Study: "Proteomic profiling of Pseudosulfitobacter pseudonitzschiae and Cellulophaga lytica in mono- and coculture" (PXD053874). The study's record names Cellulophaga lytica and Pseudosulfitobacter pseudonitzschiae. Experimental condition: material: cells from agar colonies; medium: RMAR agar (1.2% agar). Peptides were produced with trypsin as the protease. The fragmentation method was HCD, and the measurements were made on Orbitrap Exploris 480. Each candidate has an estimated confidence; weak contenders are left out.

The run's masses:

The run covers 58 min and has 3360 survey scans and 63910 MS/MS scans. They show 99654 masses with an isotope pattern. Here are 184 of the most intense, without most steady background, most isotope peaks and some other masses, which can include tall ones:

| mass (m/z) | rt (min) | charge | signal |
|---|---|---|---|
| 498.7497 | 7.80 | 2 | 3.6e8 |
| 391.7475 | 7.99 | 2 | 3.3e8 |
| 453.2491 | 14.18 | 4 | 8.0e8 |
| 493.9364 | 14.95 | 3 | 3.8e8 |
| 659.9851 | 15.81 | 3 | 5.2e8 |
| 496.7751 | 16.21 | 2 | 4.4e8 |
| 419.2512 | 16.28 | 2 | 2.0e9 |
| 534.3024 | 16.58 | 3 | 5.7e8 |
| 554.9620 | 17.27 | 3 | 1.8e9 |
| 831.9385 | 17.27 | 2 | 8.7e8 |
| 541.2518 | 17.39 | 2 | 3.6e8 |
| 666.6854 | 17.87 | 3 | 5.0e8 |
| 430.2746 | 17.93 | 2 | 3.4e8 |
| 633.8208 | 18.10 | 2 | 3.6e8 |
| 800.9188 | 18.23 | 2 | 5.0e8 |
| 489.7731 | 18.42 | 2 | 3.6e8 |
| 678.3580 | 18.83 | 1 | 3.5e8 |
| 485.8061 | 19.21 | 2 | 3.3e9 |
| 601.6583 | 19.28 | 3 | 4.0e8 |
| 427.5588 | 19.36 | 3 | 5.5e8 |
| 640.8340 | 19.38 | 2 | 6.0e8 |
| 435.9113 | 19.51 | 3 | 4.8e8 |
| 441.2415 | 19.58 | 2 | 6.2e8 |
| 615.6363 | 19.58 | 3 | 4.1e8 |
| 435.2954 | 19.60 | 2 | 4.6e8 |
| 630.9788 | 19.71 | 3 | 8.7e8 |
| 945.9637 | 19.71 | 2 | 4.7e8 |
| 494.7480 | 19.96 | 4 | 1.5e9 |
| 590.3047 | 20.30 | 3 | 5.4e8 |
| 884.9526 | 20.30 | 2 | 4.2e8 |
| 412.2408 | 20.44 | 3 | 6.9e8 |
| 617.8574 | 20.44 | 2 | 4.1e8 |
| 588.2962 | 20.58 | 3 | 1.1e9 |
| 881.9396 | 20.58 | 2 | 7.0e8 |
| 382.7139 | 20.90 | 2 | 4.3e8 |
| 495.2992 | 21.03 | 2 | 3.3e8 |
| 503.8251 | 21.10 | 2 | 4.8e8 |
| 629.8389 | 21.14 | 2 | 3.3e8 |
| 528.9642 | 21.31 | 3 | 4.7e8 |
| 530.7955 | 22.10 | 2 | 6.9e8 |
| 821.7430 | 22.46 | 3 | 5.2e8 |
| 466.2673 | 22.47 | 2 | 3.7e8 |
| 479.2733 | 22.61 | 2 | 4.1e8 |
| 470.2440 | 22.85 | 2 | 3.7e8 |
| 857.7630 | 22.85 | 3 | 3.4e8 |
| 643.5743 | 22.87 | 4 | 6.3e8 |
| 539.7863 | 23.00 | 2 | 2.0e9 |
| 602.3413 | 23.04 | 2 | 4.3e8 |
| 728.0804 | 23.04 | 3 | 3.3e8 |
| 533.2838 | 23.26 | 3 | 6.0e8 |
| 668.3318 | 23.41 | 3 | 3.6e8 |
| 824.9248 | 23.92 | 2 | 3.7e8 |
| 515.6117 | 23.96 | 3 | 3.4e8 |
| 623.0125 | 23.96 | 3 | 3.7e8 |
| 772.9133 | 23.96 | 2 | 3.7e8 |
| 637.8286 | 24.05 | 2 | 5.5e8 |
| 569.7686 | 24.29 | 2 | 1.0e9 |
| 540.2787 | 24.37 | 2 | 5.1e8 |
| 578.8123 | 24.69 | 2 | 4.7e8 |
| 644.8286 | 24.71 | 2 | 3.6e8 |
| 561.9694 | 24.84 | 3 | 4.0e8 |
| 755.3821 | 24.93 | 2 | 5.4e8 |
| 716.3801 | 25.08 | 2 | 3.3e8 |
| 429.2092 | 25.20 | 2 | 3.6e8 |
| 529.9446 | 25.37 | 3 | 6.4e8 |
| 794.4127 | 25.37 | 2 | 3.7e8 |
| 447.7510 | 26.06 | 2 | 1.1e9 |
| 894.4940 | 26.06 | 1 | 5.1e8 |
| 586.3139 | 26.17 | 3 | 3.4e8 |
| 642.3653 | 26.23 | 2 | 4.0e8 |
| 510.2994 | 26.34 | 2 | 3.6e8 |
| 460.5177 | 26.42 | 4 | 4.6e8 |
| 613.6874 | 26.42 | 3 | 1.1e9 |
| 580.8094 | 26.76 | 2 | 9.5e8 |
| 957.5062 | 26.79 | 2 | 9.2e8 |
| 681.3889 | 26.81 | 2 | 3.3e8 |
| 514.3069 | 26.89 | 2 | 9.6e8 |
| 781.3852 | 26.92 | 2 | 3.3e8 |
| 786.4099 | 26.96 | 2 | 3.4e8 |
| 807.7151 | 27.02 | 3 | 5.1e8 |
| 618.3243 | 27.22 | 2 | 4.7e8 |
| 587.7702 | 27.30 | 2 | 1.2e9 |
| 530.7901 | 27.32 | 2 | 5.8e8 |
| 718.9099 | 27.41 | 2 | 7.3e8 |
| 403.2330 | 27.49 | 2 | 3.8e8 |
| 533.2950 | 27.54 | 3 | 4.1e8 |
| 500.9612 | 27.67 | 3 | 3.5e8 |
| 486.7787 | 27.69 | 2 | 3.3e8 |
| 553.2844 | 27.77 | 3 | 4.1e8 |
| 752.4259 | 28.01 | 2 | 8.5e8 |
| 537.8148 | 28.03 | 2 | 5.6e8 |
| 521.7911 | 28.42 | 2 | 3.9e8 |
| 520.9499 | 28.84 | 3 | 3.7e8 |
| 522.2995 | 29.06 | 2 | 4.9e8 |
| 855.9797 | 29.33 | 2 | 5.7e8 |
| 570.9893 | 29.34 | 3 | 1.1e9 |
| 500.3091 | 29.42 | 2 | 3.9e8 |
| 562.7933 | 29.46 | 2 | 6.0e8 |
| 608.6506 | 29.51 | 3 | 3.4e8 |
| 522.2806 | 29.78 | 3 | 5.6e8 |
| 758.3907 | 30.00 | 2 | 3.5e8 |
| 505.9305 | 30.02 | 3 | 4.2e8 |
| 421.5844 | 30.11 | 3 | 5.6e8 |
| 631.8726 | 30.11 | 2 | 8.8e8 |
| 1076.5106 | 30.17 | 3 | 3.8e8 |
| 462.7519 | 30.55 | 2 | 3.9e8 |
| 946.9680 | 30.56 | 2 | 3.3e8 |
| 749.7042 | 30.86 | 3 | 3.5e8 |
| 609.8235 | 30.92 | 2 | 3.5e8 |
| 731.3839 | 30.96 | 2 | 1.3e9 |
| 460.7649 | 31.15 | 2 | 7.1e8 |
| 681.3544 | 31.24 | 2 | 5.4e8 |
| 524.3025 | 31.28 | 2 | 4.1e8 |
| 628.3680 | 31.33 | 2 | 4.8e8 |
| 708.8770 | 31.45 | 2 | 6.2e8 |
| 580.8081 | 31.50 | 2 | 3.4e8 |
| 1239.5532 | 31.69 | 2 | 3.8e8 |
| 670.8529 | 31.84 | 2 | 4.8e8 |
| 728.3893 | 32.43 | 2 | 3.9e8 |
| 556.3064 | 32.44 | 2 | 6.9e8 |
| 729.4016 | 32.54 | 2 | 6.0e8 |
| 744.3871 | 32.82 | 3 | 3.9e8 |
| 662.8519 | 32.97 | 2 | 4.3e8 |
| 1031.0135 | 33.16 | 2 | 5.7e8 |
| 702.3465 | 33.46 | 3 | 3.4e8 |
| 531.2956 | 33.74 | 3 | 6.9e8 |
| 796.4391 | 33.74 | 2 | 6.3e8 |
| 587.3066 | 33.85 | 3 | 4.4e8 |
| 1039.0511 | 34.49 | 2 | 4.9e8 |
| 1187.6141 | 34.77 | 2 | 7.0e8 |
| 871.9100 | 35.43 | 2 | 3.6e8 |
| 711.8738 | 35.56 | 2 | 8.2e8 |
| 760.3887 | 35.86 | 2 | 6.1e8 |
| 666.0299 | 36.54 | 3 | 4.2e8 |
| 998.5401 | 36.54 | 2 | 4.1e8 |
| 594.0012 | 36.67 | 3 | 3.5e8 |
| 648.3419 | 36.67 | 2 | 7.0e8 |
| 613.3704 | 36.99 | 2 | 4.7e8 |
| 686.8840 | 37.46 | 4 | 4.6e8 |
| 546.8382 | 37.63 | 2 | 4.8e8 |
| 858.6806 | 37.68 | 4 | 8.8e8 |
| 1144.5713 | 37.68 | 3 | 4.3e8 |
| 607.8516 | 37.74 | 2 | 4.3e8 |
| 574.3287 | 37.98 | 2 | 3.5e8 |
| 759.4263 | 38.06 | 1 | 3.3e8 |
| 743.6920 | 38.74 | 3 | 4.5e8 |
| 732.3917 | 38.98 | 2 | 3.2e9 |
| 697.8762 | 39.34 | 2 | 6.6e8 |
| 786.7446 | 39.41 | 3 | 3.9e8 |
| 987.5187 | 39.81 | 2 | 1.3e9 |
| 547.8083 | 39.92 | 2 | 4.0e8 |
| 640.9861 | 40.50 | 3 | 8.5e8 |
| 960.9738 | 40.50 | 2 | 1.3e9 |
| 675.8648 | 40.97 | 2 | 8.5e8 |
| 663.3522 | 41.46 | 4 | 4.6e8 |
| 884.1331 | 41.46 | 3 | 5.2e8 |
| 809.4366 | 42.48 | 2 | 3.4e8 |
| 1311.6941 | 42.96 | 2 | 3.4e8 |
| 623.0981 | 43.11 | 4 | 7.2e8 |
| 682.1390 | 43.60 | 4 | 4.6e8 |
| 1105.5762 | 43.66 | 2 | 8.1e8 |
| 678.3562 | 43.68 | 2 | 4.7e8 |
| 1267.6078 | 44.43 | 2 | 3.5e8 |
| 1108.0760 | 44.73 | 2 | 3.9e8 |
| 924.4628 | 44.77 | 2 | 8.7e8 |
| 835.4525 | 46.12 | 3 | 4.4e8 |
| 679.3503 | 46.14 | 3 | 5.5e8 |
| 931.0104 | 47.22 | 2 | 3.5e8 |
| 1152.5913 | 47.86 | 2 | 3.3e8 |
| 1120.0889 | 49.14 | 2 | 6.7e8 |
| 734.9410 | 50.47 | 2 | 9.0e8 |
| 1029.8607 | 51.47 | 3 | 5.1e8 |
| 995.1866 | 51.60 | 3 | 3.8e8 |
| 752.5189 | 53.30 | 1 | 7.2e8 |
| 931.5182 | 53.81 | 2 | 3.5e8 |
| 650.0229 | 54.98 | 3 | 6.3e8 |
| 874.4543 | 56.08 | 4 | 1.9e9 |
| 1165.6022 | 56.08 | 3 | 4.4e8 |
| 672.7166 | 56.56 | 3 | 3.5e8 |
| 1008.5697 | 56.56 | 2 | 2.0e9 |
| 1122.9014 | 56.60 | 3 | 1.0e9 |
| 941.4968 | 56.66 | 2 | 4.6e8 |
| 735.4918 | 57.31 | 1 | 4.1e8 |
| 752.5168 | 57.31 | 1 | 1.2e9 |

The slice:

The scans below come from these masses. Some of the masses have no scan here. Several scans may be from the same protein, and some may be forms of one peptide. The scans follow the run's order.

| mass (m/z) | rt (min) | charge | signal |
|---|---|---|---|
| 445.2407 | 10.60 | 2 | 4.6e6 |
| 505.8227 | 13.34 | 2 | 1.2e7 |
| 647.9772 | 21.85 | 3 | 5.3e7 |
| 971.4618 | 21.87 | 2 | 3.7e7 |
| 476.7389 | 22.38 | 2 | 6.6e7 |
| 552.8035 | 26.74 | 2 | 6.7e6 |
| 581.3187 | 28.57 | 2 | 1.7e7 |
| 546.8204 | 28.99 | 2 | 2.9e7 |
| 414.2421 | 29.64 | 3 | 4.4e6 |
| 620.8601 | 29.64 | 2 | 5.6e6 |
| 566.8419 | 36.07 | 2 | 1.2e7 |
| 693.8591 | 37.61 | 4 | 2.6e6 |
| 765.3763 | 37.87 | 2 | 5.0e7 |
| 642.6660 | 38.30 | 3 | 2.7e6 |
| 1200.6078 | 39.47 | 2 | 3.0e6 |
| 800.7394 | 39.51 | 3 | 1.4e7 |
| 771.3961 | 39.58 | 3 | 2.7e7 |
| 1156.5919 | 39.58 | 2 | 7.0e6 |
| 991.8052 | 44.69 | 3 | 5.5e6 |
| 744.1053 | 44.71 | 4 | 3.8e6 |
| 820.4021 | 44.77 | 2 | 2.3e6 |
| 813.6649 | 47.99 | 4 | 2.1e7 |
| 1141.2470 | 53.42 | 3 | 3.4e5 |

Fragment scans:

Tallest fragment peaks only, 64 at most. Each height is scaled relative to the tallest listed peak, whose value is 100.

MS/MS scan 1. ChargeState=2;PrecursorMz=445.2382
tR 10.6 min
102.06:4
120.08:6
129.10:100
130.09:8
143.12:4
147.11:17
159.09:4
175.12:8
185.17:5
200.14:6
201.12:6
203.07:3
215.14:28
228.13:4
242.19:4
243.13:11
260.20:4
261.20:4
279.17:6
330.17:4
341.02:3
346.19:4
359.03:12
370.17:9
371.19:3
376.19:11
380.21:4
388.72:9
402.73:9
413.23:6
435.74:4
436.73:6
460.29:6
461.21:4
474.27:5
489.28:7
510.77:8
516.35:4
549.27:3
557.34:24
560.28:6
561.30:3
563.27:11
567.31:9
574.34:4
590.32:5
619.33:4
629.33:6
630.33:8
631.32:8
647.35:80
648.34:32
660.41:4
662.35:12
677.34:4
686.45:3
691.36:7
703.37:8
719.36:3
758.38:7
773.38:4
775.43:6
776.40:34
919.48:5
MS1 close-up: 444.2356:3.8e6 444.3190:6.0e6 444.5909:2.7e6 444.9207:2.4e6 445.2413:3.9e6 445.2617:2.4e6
Assignments:
ion	m/z
immonium E	102.06
y1	175.12
a2	215.14
b2	243.13
y3	376.19
precursor-NH3++	436.73
y4	489.28
y5	590.32
y6-H2O	629.33
y6-NH3	630.33
y6	647.35
y7-H2O	758.38
y7	776.40
Top hit: LEGTISNR (prob. 0.90)

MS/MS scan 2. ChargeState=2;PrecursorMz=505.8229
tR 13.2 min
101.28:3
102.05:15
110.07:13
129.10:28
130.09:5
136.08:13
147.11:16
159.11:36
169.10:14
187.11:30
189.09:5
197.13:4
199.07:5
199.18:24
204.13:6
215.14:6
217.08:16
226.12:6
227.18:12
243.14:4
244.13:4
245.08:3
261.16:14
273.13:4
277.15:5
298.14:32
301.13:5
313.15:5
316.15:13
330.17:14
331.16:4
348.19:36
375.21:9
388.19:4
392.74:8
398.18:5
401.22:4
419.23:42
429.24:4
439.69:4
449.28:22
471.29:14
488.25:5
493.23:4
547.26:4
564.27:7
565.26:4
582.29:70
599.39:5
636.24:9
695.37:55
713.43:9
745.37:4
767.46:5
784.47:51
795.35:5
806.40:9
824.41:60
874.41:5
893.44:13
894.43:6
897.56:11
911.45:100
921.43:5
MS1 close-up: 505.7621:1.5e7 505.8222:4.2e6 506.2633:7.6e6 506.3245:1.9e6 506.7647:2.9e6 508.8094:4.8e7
Assignments:
ion	m/z
y1-H2O	129.10
y1-NH3	130.09
y1	147.11
y2-NH3	187.11
a2	199.18
y2	204.13
b2	227.18
y8++	392.74
y9++	449.28
y5	471.29
y6	599.39
y7	713.43
y8	784.47
y9	897.56
Top hit: ILANKGPLGK (prob. 0.99)
Another precursor seems to contribute: VSELYASNK [z=2] - y2 261.16, b3 316.15, y3 348.19, y4 419.23, b4 429.24, y5 582.29, y6 695.37, y7 824.41, y8 911.45

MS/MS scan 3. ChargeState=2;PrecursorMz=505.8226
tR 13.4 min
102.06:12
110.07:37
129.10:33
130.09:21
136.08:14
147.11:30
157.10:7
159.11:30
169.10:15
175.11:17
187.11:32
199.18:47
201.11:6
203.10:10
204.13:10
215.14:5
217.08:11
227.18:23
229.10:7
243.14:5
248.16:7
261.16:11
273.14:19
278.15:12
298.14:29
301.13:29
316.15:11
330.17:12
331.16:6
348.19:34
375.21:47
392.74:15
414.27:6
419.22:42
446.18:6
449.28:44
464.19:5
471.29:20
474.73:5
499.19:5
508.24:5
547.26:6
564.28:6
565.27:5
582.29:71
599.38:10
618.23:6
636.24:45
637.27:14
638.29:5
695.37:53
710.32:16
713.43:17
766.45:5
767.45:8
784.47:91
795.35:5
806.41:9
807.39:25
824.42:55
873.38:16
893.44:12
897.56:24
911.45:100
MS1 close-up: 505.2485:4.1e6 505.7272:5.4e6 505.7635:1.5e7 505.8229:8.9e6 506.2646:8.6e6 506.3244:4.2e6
Same precursor as scan 2 and at about the same time. The peaks in common include scan 2's y2, y5, y6, y7, y8, y8++, y9 and y9++.
Assignments:
ion	m/z
y1-H2O	129.10
y1-NH3	130.09
y1	147.11
y2-NH3	187.11
a2	199.18
y2	204.13
b2	227.18
y8++	392.74
y4	414.27
y9++	449.28
y5	471.29
y6	599.38
y7	713.43
y8-NH3	767.45
y8	784.47
y9	897.56
Top hit: ILANKGPLGK (prob. 0.99)
Another precursor seems to contribute: HYYGDPMK [z=2] - y2 278.15, b2 301.13, y3 375.21, b3 464.19, y5 547.26, b5 636.24, y6 710.32, y7 873.38

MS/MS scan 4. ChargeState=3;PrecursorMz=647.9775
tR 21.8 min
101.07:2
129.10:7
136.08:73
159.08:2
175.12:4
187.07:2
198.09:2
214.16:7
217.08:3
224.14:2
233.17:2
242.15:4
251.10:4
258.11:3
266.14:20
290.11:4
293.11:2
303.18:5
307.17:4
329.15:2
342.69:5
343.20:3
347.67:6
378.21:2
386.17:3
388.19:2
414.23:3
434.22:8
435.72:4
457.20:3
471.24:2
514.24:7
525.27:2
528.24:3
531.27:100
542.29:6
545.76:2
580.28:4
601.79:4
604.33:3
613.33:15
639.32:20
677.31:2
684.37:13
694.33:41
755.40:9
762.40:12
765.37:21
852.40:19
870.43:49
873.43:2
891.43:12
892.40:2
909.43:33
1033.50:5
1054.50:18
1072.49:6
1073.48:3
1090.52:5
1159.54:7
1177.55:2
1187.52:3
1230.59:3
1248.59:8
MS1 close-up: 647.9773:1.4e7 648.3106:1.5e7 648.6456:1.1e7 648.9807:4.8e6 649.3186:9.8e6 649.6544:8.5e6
Assignments:
ion	m/z
immonium Q	101.07
immonium Y	136.08
internal SA	159.08
y1	175.12
internal DA	187.07
internal AAD	258.11
y5++	266.14
y3	303.18
b6++	307.17
internal AAAD	329.15
b7++	342.69
b3	343.20
y6++	347.67
b8++	378.21
internal DAQA	386.17
b4	414.23
y4	434.22
b9++	435.72
y5-NH3	514.24
b5-NH3	525.27
y10-NH3++	528.24
y5	531.27
b5	542.29
b11++	545.76
b12-H2O++	580.28
b6	613.33
y6-NH3	677.31
b7	684.37
y6	694.33
b8	755.40
y7	765.37
y8	852.40
b9	870.43
y9-NH3	892.40
y9	909.43
b10	1033.50
y10	1072.49
b11-NH3	1073.48
b11	1090.52
b12-H2O	1159.54
b12	1177.55
y11	1187.52
b13	1248.59
Top hit: KVDAQAAADYGSAYPMGAR (prob. 0.99)

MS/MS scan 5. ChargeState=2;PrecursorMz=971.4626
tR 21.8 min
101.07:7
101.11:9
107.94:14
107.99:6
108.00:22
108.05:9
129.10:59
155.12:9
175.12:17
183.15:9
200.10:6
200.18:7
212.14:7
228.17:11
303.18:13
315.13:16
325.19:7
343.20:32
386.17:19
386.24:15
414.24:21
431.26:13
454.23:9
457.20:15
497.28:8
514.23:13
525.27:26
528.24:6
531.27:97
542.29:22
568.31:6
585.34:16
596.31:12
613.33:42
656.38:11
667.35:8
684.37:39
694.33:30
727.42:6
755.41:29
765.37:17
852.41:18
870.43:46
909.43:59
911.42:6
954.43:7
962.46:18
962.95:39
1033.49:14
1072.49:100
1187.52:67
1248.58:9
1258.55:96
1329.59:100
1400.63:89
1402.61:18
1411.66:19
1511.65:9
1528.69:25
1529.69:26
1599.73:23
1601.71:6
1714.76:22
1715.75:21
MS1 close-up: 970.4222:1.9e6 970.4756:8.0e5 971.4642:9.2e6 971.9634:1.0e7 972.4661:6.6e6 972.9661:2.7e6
Same neutral mass as scan 4, in a different charge state and at about the same time. Recurring here: scan 4's y3, y5, y6, y7, y8, y9, y10 and y11.
Assignments:
ion	m/z
immonium Q	101.07
a1	101.11
y1	175.12
internal AQ	200.10
a2	200.18
b2	228.17
y3	303.18
internal DAQ	315.13
b3-H2O	325.19
b3	343.20
internal DAQA	386.17
a4	386.24
b4	414.24
b5-NH3	525.27
y5	531.27
b5	542.29
a6	585.34
b6-NH3	596.31
b6	613.33
a7	656.38
b7-NH3	667.35
b7	684.37
y6	694.33
a8	727.42
b8	755.41
y7	765.37
y8	852.41
b9	870.43
y9	909.43
precursor-H2O++	962.46
precursor-NH3++	962.95
b10	1033.49
y10	1072.49
y11	1187.52
b13	1248.58
y12	1258.55
y13	1329.59
y14	1400.63
b14	1411.66
y15-NH3	1511.65
y15	1528.69
y15 13C	1529.69
y16	1599.73
y17	1714.76
Top hit: KVDAQAAADYGSAYPMGAR (prob. 0.99)

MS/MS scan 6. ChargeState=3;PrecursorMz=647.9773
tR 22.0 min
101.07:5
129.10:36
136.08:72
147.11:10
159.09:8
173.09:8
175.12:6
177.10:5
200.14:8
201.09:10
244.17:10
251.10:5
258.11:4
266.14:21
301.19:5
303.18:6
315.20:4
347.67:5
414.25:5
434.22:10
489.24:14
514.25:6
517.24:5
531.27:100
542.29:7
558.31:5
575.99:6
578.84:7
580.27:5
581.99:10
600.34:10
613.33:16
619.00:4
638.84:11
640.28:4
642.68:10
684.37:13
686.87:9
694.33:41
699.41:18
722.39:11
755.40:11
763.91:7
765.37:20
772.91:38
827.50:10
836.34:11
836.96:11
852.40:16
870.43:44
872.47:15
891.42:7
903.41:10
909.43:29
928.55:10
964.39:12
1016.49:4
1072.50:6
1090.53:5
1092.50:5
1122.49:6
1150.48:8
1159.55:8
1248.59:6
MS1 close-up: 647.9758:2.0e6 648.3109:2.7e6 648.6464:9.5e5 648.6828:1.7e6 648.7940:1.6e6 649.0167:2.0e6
Same neutral mass as scan 5, in a different charge state and at about the same time. Recurring here: scan 5's y1, y3, y5, y6, y7, y8, y9 and y10.
Assignments:
ion	m/z
immonium Q	101.07
immonium Y	136.08
y1	175.12
internal AAD	258.11
y5++	266.14
y3	303.18
a3	315.20
y6++	347.67
y4	434.22
y5-NH3	514.25
y5	531.27
b5	542.29
b12-H2O++	580.27
b6	613.33
b7	684.37
y6	694.33
b8	755.40
y7	765.37
y8	852.40
b9	870.43
y9-H2O	891.42
y9	909.43
y10	1072.50
b11	1090.53
b12-H2O	1159.55
b13	1248.59
Top hit: KVDAQAAADYGSAYPMGAR (prob. 0.99)
Another precursor seems to contribute: AEAKTATDDLTKVEGIGPK [z=3] - y1 147.11, b2 201.09, y2 244.17, y3 301.19, y6 600.34, y7 699.41, y8 827.50, b9 903.41, y9 928.55, b10 1016.49

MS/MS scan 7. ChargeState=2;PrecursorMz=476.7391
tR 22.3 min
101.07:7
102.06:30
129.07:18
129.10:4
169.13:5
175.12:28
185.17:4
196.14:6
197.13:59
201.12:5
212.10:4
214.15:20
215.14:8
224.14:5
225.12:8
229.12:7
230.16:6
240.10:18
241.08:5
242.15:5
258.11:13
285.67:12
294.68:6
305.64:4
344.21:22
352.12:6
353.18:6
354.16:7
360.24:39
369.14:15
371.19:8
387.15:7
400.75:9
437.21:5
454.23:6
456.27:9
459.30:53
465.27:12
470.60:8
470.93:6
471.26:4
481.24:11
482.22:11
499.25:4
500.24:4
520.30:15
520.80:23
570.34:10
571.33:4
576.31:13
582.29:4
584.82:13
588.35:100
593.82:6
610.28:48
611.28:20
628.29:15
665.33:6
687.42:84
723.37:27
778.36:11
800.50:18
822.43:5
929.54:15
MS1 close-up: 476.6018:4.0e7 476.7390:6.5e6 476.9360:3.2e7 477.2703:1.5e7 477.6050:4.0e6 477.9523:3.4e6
Assignments:
ion	m/z
y1	175.12
y3	437.21
y5	665.33
b6	778.36
Top hit: MRDLFDR (prob. 0.80); another sequence or form (prob. 0.20)
Another precursor seems to contribute: QIEQEIVEVGKR [z=3] - b2 242.15, y3 360.24, b3 371.19, y4 459.30, b4 499.25, y5 588.35, b5 628.29, y6 687.42, y7 800.50, y8 929.54

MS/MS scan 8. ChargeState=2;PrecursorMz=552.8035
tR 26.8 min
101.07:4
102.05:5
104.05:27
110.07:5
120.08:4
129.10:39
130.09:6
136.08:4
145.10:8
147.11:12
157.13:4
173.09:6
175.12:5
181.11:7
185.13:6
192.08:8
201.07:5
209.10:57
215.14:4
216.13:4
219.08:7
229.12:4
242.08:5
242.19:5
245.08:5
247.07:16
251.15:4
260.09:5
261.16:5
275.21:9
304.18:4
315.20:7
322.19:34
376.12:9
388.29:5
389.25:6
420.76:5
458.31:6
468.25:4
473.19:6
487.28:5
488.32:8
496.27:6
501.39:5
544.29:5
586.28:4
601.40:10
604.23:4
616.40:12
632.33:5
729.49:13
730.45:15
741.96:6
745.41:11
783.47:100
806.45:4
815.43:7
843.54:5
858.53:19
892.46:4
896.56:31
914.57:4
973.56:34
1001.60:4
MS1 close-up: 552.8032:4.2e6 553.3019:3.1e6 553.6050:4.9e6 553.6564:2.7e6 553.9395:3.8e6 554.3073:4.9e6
Assignments:
ion	m/z
immonium E	102.05
immonium M	104.05
y1-H2O	129.10
y1-NH3	130.09
y1	147.11
a2	219.08
b2	247.07
y2	275.21
b3	376.12
y3	388.29
y7-H2O++	420.76
internal DELD	473.19
y8++	487.28
precursor-NH3++	544.29
b5	604.23
y5	616.40
y6	729.49
y7	858.53
y8	973.56
Top hit: MDELDILKK (prob. 0.99)
Another precursor seems to contribute: AHLPVEGLIR [z=2] - y1 175.12, b2 209.10, b3 322.19, y4 458.31, y7 783.47, y8 896.56

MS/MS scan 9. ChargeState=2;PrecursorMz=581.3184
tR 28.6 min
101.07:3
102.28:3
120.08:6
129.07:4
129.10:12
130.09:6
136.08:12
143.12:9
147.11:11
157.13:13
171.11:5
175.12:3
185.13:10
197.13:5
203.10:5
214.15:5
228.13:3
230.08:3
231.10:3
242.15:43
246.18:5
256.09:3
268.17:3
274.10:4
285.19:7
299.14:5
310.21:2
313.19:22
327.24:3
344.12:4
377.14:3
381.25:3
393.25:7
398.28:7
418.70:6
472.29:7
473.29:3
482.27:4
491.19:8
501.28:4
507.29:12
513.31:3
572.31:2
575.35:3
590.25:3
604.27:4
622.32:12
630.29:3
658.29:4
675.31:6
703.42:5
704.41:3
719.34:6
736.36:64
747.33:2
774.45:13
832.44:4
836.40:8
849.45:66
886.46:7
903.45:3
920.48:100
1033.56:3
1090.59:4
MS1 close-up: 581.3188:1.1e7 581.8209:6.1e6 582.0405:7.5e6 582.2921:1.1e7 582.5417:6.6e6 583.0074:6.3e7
Assignments: none made
Top hit: none found

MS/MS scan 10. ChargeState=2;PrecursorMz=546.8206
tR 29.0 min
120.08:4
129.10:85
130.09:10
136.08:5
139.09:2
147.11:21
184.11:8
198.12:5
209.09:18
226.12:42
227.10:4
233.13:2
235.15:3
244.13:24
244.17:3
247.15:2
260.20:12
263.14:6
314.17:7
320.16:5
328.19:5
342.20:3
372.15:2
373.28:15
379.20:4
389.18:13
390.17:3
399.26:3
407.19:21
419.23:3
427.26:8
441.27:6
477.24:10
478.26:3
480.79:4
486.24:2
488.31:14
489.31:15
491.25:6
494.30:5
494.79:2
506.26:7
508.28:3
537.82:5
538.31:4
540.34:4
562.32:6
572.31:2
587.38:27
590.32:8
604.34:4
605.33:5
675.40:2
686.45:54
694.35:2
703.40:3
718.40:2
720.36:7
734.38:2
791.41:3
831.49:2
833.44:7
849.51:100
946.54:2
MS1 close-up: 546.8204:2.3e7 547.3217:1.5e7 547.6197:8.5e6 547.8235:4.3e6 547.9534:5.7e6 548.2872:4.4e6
Assignments:
ion	m/z
y1-H2O	129.10
y1-NH3	130.09
immonium Y	136.08
y1	147.11
b2-H2O	226.12
b2-NH3	227.10
internal YV-CO	235.15
b2	244.13
y2	260.20
internal YV	263.14
internal VVD	314.17
internal VDL	328.19
internal DLL	342.20
y3	373.28
a3	379.20
b3-H2O	389.18
b3	407.19
internal VVDL	427.26
internal VDLL	441.27
internal YVVD	477.24
y8-NH3++	480.79
y4	488.31
y8++	489.31
b4	506.26
precursor-H2O++	537.82
precursor-NH3++	538.31
y5	587.38
b5	605.33
y6	686.45
b6	720.36
y7-H2O	831.49
b7	833.44
y7	849.51
Top hit: DKYVVDLLK (prob. 0.99)

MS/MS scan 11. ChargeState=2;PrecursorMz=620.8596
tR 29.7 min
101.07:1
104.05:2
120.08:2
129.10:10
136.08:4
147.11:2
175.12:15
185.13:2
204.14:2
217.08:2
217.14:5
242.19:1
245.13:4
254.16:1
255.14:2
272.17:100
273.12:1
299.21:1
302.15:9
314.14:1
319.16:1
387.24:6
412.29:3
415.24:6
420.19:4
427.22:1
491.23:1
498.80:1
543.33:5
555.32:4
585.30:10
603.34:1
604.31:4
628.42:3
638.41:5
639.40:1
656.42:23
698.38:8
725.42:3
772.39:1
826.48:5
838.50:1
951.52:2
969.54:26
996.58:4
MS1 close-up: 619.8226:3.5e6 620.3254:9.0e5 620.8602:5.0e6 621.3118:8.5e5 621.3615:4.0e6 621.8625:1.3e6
Assignments:
ion	m/z
immonium M	104.05
y1	175.12
internal TD	217.08
a2	217.14
internal LK	242.19
b2	245.13
y2-H2O	254.16
y2-NH3	255.14
y2	272.17
internal GLK	299.21
b3	302.15
internal PTD	314.14
a4	387.24
internal LGLK	412.29
b4	415.24
internal LPTD	427.22
y9++	498.80
b5	543.33
y5	585.30
a6	628.42
b6-H2O	638.41
b6	656.42
y6	698.38
y7	826.48
b9	969.54
y9	996.58
Top hit: MLGLKLPTDPR (prob. 0.99)

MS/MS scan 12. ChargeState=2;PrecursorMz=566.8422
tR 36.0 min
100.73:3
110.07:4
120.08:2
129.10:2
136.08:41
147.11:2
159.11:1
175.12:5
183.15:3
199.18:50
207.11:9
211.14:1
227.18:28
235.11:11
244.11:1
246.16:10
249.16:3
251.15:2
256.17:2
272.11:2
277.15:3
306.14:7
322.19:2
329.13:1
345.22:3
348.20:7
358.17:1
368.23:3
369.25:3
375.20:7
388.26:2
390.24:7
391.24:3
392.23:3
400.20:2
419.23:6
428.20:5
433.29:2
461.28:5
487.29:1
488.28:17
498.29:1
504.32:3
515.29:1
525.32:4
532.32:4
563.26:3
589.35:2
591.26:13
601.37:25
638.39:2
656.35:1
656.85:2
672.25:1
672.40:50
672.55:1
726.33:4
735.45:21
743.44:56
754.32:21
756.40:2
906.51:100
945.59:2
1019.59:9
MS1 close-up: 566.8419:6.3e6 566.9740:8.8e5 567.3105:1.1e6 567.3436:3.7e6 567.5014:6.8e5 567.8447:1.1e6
Assignments:
ion	m/z
immonium Y	136.08
y1	175.12
a2	199.18
internal YA-CO	207.11
b2	227.18
internal YA	235.11
y2	246.16
internal LY-CO	249.16
internal AAL	256.17
internal LY	277.15
internal YAA	306.14
y3-NH3	358.17
internal AALI	369.25
y3	375.20
b3	390.24
internal LYAA	419.23
y4	488.28
a5	504.32
b5	532.32
y5	601.37
y6	672.40
y7	743.44
y8	906.51
y9	1019.59
Top hit: LLYAALIEAR (prob. 0.99)

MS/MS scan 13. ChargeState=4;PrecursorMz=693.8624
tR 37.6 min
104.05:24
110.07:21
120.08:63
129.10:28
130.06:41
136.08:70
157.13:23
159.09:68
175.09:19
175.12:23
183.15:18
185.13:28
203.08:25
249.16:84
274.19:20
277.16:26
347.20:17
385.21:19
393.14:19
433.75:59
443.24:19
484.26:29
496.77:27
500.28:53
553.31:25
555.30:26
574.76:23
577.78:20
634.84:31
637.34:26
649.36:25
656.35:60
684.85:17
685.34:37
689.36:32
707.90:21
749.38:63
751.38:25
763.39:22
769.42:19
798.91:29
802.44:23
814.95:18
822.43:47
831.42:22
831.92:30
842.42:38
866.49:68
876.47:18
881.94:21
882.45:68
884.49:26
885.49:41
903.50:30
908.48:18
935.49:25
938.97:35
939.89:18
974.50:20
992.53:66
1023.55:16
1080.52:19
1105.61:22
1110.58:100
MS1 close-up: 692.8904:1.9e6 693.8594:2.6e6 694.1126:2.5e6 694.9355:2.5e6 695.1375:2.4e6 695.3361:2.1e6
Assignments:
ion	m/z
immonium H	110.07
immonium F	120.08
immonium Y	136.08
internal LA-CO	157.13
immonium W	159.09
y1	175.12
internal LA	185.13
internal YL-CO	249.16
y2	274.19
internal YL	277.16
internal NDY	393.14
b4-H2O	443.24
y9++	496.77
y4	500.28
y10++	553.31
y11++	634.84
y5	637.34
b6	689.36
y13++	749.38
y6	751.38
y14++	798.91
b7	802.44
y7	822.43
y15++	842.42
b15-H2O++	881.94
b15-NH3++	882.45
b8-H2O	885.49
b8	903.50
y9	992.53
y10	1105.61
Top hit: FQGKEVITWSVNDYLGLANHPEVR (prob. 0.99)

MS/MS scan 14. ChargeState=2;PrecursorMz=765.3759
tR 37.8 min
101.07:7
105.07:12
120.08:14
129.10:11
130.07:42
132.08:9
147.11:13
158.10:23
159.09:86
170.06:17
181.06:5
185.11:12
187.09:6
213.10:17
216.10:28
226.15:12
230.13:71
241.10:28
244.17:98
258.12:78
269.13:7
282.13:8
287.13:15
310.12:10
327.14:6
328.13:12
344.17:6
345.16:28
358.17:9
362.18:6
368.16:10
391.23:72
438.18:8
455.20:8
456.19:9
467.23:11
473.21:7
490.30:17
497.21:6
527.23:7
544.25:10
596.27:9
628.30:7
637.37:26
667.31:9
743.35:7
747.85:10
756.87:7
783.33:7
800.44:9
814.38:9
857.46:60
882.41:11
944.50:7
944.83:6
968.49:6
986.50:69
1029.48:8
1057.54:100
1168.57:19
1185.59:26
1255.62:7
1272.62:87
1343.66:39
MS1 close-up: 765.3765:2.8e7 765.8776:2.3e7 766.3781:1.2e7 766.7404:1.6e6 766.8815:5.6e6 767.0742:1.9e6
Assignments:
ion	m/z
immonium Q	101.07
immonium F	120.08
y1-H2O	129.10
y1	147.11
immonium W	159.09
internal SQ	216.10
y2-H2O	226.15
a2	230.13
y2	244.17
b2	258.12
internal ASQ-H2O	269.13
internal ASQ	287.13
b3-H2O	327.14
b3	345.16
internal ASQA	358.17
internal GYF	368.16
y3	391.23
b4-H2O	455.20
b4-NH3	456.19
internal GYFV	467.23
b4	473.21
y4	490.30
internal EGYF	497.21
b5-NH3	527.23
b5	544.25
y5	637.37
precursor-NH3++	756.87
y6	800.44
y7	857.46
y8-H2O	968.49
y8	986.50
y9	1057.54
y10-NH3	1168.57
y10	1185.59
y11	1272.62
y12	1343.66
Top hit: WASQAEGYFVFPK (prob. 0.99)

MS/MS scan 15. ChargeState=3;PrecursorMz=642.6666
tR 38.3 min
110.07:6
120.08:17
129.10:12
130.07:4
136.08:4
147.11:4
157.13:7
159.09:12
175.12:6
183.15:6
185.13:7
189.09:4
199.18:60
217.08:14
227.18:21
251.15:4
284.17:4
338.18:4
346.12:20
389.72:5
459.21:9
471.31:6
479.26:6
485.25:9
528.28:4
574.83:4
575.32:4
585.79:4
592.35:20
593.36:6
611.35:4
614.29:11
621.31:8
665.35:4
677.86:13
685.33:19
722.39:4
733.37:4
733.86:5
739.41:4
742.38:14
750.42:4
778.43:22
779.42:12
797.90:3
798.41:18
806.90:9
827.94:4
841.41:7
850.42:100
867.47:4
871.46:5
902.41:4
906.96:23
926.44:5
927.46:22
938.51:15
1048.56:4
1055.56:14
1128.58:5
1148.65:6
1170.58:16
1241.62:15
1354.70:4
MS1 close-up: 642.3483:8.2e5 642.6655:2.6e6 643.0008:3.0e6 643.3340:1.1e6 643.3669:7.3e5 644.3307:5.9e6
Assignments:
ion	m/z
immonium F	120.08
immonium Y	136.08
internal LA-CO	157.13
y1	175.12
internal LA	185.13
internal SE-CO	189.09
a2	199.18
internal SE	217.08
b2	227.18
y2	338.18
internal SEE	346.12
internal LSEE	459.21
y3	485.25
y8++	528.28
y9++	585.79
y4	614.29
y10++	621.31
y11++	677.86
y5	685.33
y12-H2O++	733.37
y12-NH3++	733.86
y12++	742.38
y13-H2O++	797.90
y6	798.41
y13++	806.90
y14-H2O++	841.41
y14++	850.42
y15++	906.96
y7	927.46
y8	1055.56
b10	1128.58
y9	1170.58
y10	1241.62
y11	1354.70
Top hit: LLSEELADKELAEFYR (prob. 0.99)

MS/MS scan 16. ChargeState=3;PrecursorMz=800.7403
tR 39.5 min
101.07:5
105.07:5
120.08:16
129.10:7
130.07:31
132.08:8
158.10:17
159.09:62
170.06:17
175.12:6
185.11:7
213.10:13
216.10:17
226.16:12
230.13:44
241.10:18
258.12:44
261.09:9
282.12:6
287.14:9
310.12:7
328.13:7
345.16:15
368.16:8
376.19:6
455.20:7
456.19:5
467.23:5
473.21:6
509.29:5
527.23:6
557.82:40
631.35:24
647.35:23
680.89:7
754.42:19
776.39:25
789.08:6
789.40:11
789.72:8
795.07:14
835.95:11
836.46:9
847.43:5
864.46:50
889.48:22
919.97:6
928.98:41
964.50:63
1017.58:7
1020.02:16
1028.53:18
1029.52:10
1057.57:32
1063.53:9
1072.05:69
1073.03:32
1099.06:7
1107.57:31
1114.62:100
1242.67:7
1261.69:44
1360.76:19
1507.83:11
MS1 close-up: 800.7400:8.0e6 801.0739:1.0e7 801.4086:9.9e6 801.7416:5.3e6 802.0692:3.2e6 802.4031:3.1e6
Against scan 14, the neutral mass is about 870.46 Da heavier. Recurring here: scan 14's b2, b3 and b4. Shifted by that mass: that scan's y1 to 1017.58 (y9 here), y2 to 1114.62 (y10 here), y3 to 1261.69 (y11 here), y4 to 1360.76 (y12 here), y5 to 1507.83 (y13 here).
Assignments:
ion	m/z
immonium Q	101.07
immonium F	120.08
immonium W	159.09
y1	175.12
internal SQ	216.10
internal PK	226.16
a2	230.13
b2	258.12
internal ASQ	287.14
b3	345.16
internal GYF	368.16
y3	376.19
b4-H2O	455.20
b4-NH3	456.19
internal GYFV	467.23
b4	473.21
y9++	509.29
b5-NH3	527.23
y10++	557.82
y11++	631.35
y6	647.35
y12++	680.89
y13++	754.42
y7	776.39
precursor-NH3+++	795.07
y14++	835.95
y15++	864.46
y8	889.48
y16-H2O++	919.97
y16++	928.98
y17++	964.50
y9	1017.58
y18-NH3++	1020.02
y18++	1028.53
y19-NH3++	1063.53
y19++	1072.05
y20-NH3++	1099.06
y20++	1107.57
y10	1114.62
y11	1261.69
y12	1360.76
y13	1507.83
Top hit: WASQAEGYFVFPKLEGTISNR (prob. 0.99)

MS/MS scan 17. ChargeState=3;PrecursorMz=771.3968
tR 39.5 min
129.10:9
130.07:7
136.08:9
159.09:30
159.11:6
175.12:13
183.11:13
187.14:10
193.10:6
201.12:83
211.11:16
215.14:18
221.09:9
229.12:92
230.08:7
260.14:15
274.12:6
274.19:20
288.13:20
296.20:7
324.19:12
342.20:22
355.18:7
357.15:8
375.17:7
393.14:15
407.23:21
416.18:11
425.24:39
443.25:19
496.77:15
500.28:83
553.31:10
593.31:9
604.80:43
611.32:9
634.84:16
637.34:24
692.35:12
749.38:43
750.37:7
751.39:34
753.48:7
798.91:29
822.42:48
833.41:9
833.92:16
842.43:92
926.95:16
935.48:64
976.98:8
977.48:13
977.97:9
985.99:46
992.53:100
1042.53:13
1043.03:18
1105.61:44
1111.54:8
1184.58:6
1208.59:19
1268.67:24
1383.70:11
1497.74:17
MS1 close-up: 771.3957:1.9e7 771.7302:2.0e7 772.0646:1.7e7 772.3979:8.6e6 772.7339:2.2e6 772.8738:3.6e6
Against scan 13, this peptide measures about 460.25 Da lighter. The peaks in common include that scan's y9, y9++, y10, y10++, y11++, y13++, y14++ and y15++. Shifted by that mass: scan 13's b8 to 443.25 (b4 here).
Assignments:
ion	m/z
immonium Y	136.08
immonium W	159.09
y1	175.12
internal IT-CO	187.14
a2	201.12
b2-H2O	211.11
internal IT	215.14
b2	229.12
internal ND	230.08
internal TW-CO	260.14
internal WS	274.12
y2	274.19
internal TW	288.13
b3-H2O	324.19
b3	342.20
internal TWS-H2O	357.15
internal TWS	375.17
internal NDY	393.14
internal SVND	416.18
b4-H2O	425.24
b4	443.25
y9++	496.77
y4	500.28
y10++	553.31
b5-H2O	611.32
y11++	634.84
y5	637.34
y12++	692.35
y13++	749.38
y6	751.39
y14++	798.91
y7	822.42
y15-NH3++	833.92
y15++	842.43
y16-NH3++	926.95
y17-H2O++	976.98
y17-NH3++	977.48
y17++	985.99
y9	992.53
y18++	1042.53
y18++ 13C	1043.03
y10	1105.61
y11	1268.67
y12	1383.70
y13	1497.74
Top hit: EVITWSVNDYLGLANHPEVR (prob. 0.99)

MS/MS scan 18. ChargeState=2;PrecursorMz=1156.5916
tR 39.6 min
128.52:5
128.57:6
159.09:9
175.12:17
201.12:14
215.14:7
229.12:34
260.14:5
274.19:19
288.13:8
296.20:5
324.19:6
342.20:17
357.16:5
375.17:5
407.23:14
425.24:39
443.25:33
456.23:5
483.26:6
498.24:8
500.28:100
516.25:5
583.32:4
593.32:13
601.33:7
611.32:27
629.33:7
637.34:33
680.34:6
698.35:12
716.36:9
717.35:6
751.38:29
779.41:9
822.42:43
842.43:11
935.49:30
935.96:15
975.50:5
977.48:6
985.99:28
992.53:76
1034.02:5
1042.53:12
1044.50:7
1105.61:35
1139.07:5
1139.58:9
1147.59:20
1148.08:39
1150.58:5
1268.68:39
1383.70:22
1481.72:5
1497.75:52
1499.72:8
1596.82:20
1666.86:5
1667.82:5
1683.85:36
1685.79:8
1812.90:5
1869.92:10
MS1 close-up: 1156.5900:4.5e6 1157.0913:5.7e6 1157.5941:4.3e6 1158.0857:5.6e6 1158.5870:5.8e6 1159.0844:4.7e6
The same neutral mass as scan 17, at another charge and at about the same time. The peaks in common include that scan's y9, y10, y11, y12, y13, y15++, y17++ and y18++.
Assignments:
ion	m/z
immonium W	159.09
y1	175.12
a2	201.12
internal IT	215.14
b2	229.12
internal TW-CO	260.14
y2	274.19
internal TW	288.13
b3-H2O	324.19
b3	342.20
internal TWS-H2O	357.16
internal TWS	375.17
b4-H2O	425.24
b4	443.25
y4-NH3	483.26
y4	500.28
a5	601.33
b5-H2O	611.32
b5	629.33
y5	637.34
b6-H2O	698.35
b6	716.36
y6	751.38
y7	822.42
y15++	842.43
y9-NH3	975.50
y17-NH3++	977.48
y17++	985.99
y9	992.53
y18-NH3++	1034.02
y18++	1042.53
b9	1044.50
y10	1105.61
precursor-H2O++	1147.59
precursor-NH3++	1148.08
y11	1268.68
y12	1383.70
y13	1497.75
y14	1596.82
y15	1683.85
b16	1812.90
y16	1869.92
Top hit: EVITWSVNDYLGLANHPEVR (prob. 0.99)

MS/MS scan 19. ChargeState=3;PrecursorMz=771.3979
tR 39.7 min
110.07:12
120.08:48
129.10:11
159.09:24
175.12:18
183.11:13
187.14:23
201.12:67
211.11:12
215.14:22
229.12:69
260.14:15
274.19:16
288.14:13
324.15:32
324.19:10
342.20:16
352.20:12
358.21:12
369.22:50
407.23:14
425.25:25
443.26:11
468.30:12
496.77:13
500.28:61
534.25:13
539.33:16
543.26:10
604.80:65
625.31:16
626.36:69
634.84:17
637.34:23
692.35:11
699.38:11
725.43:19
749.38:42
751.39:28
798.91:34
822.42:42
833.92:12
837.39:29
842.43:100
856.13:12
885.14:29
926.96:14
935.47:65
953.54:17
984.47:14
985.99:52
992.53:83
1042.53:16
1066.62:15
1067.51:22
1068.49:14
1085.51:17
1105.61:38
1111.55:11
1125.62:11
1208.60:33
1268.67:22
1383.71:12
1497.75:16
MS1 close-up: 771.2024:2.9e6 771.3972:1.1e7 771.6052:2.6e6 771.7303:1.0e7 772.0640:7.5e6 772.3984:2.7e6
The same neutral mass as scan 18, in a different charge state and at about the same time. Shared peaks include scan 18's y9, y10, y11, y12, y13, y15++, y17++ and y18++.
Assignments:
ion	m/z
immonium H	110.07
immonium W	159.09
y1	175.12
internal IT-CO	187.14
a2	201.12
b2-H2O	211.11
internal IT	215.14
b2	229.12
internal TW-CO	260.14
y2	274.19
internal TW	288.14
b3-H2O	324.19
b3	342.20
y9++	496.77
y4	500.28
y11++	634.84
y5	637.34
y12++	692.35
y13++	749.38
y6	751.39
y14++	798.91
y7	822.42
y15-NH3++	833.92
y15++	842.43
y16-NH3++	926.96
y16++	935.47
y17++	985.99
y9	992.53
y18++	1042.53
y10	1105.61
y11	1268.67
y12	1383.71
y13	1497.75
Top hit: EVITWSVNDYLGLANHPEVR (prob. 0.99)

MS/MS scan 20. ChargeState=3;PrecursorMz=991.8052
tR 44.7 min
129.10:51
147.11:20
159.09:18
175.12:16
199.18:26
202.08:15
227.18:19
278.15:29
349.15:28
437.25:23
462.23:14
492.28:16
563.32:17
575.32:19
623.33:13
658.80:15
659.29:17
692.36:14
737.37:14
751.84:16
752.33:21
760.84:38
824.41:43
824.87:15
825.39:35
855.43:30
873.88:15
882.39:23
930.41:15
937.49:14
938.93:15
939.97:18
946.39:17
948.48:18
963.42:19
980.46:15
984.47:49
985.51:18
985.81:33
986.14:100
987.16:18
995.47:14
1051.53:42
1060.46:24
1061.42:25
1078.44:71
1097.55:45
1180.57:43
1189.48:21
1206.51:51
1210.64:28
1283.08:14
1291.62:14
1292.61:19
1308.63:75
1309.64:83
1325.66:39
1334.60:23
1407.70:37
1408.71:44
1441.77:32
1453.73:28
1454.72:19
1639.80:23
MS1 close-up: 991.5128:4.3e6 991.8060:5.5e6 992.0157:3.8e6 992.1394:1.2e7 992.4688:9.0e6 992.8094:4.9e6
Assignments:
ion	m/z
y1-H2O	129.10
y1	147.11
immonium W	159.09
y2	278.15
b3	349.15
y4	492.28
y5	563.32
b11-H2O++	658.80
b11-NH3++	659.29
y6	692.36
b12-H2O++	751.84
b12-NH3++	752.33
b12++	760.84
b13++	824.87
y7	855.43
b14-NH3++	873.88
b14++	882.39
b15-NH3++	930.41
b15++	938.93
y15-NH3++	939.97
b8-NH3	946.39
y15++	948.48
b8	963.42
y8	984.47
precursor-H2O+++	985.81
precursor-NH3+++	986.14
b16++	995.47
b9-NH3	1061.42
b9	1078.44
y9	1097.55
b10-NH3	1189.48
b10	1206.51
y10	1210.64
b21-H2O++	1283.08
y11-NH3	1308.63
y11-NH3 13C	1309.64
y11	1325.66
b11	1334.60
y12	1453.73
y13	1639.80
Top hit: QYGDRDEVDQKWQDLLEYEATLMK (prob. 0.99)
Another precursor seems to contribute: LISNFVQENLSNWYVR [z=2] - y1 175.12, b2 227.18, y3 437.25, b5 575.32, y4 623.33, y5 737.37, y6 824.41, y7 937.49, y8 1051.53, y9 1180.57, y11 1407.70

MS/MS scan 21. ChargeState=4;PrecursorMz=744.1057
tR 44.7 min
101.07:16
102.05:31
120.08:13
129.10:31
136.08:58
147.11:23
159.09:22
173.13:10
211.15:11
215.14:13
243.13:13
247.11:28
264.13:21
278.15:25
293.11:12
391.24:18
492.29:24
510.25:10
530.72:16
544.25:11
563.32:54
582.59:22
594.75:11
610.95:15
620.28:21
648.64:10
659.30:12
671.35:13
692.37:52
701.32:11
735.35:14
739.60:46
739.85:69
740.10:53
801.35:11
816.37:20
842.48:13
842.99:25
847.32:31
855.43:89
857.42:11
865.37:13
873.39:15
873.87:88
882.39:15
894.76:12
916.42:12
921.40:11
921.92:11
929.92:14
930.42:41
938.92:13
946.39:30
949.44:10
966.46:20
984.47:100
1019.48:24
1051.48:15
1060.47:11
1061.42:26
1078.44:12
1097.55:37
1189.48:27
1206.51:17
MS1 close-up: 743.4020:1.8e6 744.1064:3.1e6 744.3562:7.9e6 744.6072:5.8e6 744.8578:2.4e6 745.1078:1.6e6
Same neutral mass as scan 20, in a different charge state and at about the same time. Shared peaks include scan 20's y1, y2, y4, y5, y6, y7, y8 and y9.
Assignments:
ion	m/z
a1	101.07
immonium E	102.05
y1-H2O	129.10
immonium Y	136.08
y1	147.11
immonium W	159.09
internal TL	215.14
internal LE	243.13
a2	264.13
y2	278.15
internal EY	293.11
y3	391.24
y4	492.29
b9-H2O++	530.72
y5	563.32
b10-H2O++	594.75
b5	620.28
y6	692.37
precursor-H2O++++	739.60
precursor-NH3++++	739.85
precursor-NH3++++ 13C	740.10
b13-NH3++	816.37
b7-NH3	847.32
y7	855.43
b14-NH3++	873.87
b14++	882.39
y22+++	894.76
b15-H2O++	929.92
b15-NH3++	930.42
b15++	938.92
b8-NH3	946.39
y8-H2O	966.46
y8	984.47
b17-NH3++	1051.48
b9-NH3	1061.42
b9	1078.44
y9	1097.55
b10-NH3	1189.48
b10	1206.51
Top hit: QYGDRDEVDQKWQDLLEYEATLMK (prob. 0.99)

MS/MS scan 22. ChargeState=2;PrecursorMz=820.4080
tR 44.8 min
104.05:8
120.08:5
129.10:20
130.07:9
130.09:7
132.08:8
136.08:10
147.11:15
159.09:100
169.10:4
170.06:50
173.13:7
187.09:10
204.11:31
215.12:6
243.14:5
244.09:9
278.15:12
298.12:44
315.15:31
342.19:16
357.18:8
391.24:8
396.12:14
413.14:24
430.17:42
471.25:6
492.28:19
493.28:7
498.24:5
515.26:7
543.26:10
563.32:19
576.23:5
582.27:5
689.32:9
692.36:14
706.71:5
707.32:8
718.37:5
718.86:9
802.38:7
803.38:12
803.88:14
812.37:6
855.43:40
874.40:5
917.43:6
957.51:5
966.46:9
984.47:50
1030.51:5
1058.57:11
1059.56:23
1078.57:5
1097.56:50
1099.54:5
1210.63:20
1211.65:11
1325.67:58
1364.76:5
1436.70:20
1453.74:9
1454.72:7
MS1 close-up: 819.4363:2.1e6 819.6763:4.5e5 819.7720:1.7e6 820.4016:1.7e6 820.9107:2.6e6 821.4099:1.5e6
Relative to scan 21, this peptide measures about 1333.59 Da lighter. Recurring here: that scan's y2, y3, y4, y5, y6, y7, y8 and y9.
Assignments:
ion	m/z
immonium M	104.05
y1-H2O	129.10
y1-NH3	130.09
immonium Y	136.08
y1	147.11
immonium W	159.09
internal LE	243.14
internal QD	244.09
y2	278.15
b2-NH3	298.12
b2	315.15
internal QDL	357.18
y3	391.24
b3-NH3	413.14
b3	430.17
internal DLLE	471.25
y4	492.28
a4	515.26
b4	543.26
y5	563.32
y6	692.36
y12-H2O++	718.37
y12-NH3++	718.86
y7	855.43
y8-H2O	966.46
y8	984.47
y9	1097.56
y10	1210.63
y11	1325.67
y12-NH3	1436.70
y12	1453.74
Top hit: WQDLLEYEATLMK (prob. 0.99)

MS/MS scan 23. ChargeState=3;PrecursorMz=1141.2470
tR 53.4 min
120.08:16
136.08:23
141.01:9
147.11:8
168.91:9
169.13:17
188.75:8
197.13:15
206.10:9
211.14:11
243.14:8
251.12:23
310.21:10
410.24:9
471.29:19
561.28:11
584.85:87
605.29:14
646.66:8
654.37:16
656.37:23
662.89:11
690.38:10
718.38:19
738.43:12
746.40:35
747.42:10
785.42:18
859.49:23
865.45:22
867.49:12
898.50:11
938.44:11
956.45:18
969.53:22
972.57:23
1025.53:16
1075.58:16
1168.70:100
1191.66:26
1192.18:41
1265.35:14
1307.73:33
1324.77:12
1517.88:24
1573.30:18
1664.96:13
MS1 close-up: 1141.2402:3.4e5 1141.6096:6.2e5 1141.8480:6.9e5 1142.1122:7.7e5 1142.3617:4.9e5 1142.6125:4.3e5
Assignments: none made
Top hit: unassigned

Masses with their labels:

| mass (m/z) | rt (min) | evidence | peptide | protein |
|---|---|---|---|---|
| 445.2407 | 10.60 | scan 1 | LEGTISNR | 8-amino-7-oxononanoate synthase (F0RAH6) |
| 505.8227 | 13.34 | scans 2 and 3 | ILANKGPLGK | 8-amino-7-oxononanoate synthase (F0RAH6) |
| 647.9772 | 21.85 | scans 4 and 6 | KVDAQAAADYGSAYPMGAR | 8-amino-7-oxononanoate synthase (F0RAH6) |
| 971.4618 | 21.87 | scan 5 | KVDAQAAADYGSAYPMGAR | 8-amino-7-oxononanoate synthase (F0RAH6) |
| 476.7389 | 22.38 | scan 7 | MRDLFDR (uncertain) | 8-amino-7-oxononanoate synthase (F0RAH6), if the peptide is right |
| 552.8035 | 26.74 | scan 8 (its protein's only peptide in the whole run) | MDELDILKK | Uncharacterized protein (F0RGL1) (rests on one peptide) |
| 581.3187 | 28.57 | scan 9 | unlabelled | - |
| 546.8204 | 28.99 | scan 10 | DKYVVDLLK | tRNA-hydroxylase (F0RIP2) |
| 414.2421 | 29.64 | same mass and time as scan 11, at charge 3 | MLGLKLPTDPR | tRNA-hydroxylase (F0RIP2) |
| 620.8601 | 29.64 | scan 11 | MLGLKLPTDPR | tRNA-hydroxylase (F0RIP2) |
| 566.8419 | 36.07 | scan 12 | LLYAALIEAR | tRNA-hydroxylase (F0RIP2) |
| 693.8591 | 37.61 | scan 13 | FQGKEVITWSVNDYLGLANHPEVR | 8-amino-7-oxononanoate synthase (F0RAH6) |
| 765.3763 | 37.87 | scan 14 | WASQAEGYFVFPK | 8-amino-7-oxononanoate synthase (F0RAH6) |
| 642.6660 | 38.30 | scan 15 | LLSEELADKELAEFYR | tRNA-hydroxylase (F0RIP2) |
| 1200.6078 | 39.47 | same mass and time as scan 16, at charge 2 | WASQAEGYFVFPKLEGTISNR | 8-amino-7-oxononanoate synthase (F0RAH6) |
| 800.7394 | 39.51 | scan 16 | WASQAEGYFVFPKLEGTISNR | 8-amino-7-oxononanoate synthase (F0RAH6) |
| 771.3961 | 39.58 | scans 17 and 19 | EVITWSVNDYLGLANHPEVR | 8-amino-7-oxononanoate synthase (F0RAH6) |
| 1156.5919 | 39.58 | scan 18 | EVITWSVNDYLGLANHPEVR | 8-amino-7-oxononanoate synthase (F0RAH6) |
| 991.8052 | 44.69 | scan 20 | QYGDRDEVDQKWQDLLEYEATLMK | tRNA-hydroxylase (F0RIP2) |
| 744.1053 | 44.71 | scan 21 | QYGDRDEVDQKWQDLLEYEATLMK | tRNA-hydroxylase (F0RIP2) |
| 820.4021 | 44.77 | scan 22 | WQDLLEYEATLMK | tRNA-hydroxylase (F0RIP2) |
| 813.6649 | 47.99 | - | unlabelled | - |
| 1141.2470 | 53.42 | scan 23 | unlabelled | - |

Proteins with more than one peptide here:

- Scans 1, 2, 3, 4, 5, 6, 13, 14, 16, 17, 18 and 19: 7 peptides of 8-amino-7-oxononanoate synthase (Celly_2722, F0RAH6). These scans cover residues 8-38 and 41-83 of its 419 residues. Scan 7 may belong here too.
- Scans 10, 11, 12, 15, 20, 21 and 22: 6 peptides of tRNA-hydroxylase (Celly_2569, F0RIP2). These scans cover residues 1-11, 86-94, 110-119, 126-141 and 160-183 of its 193 residues.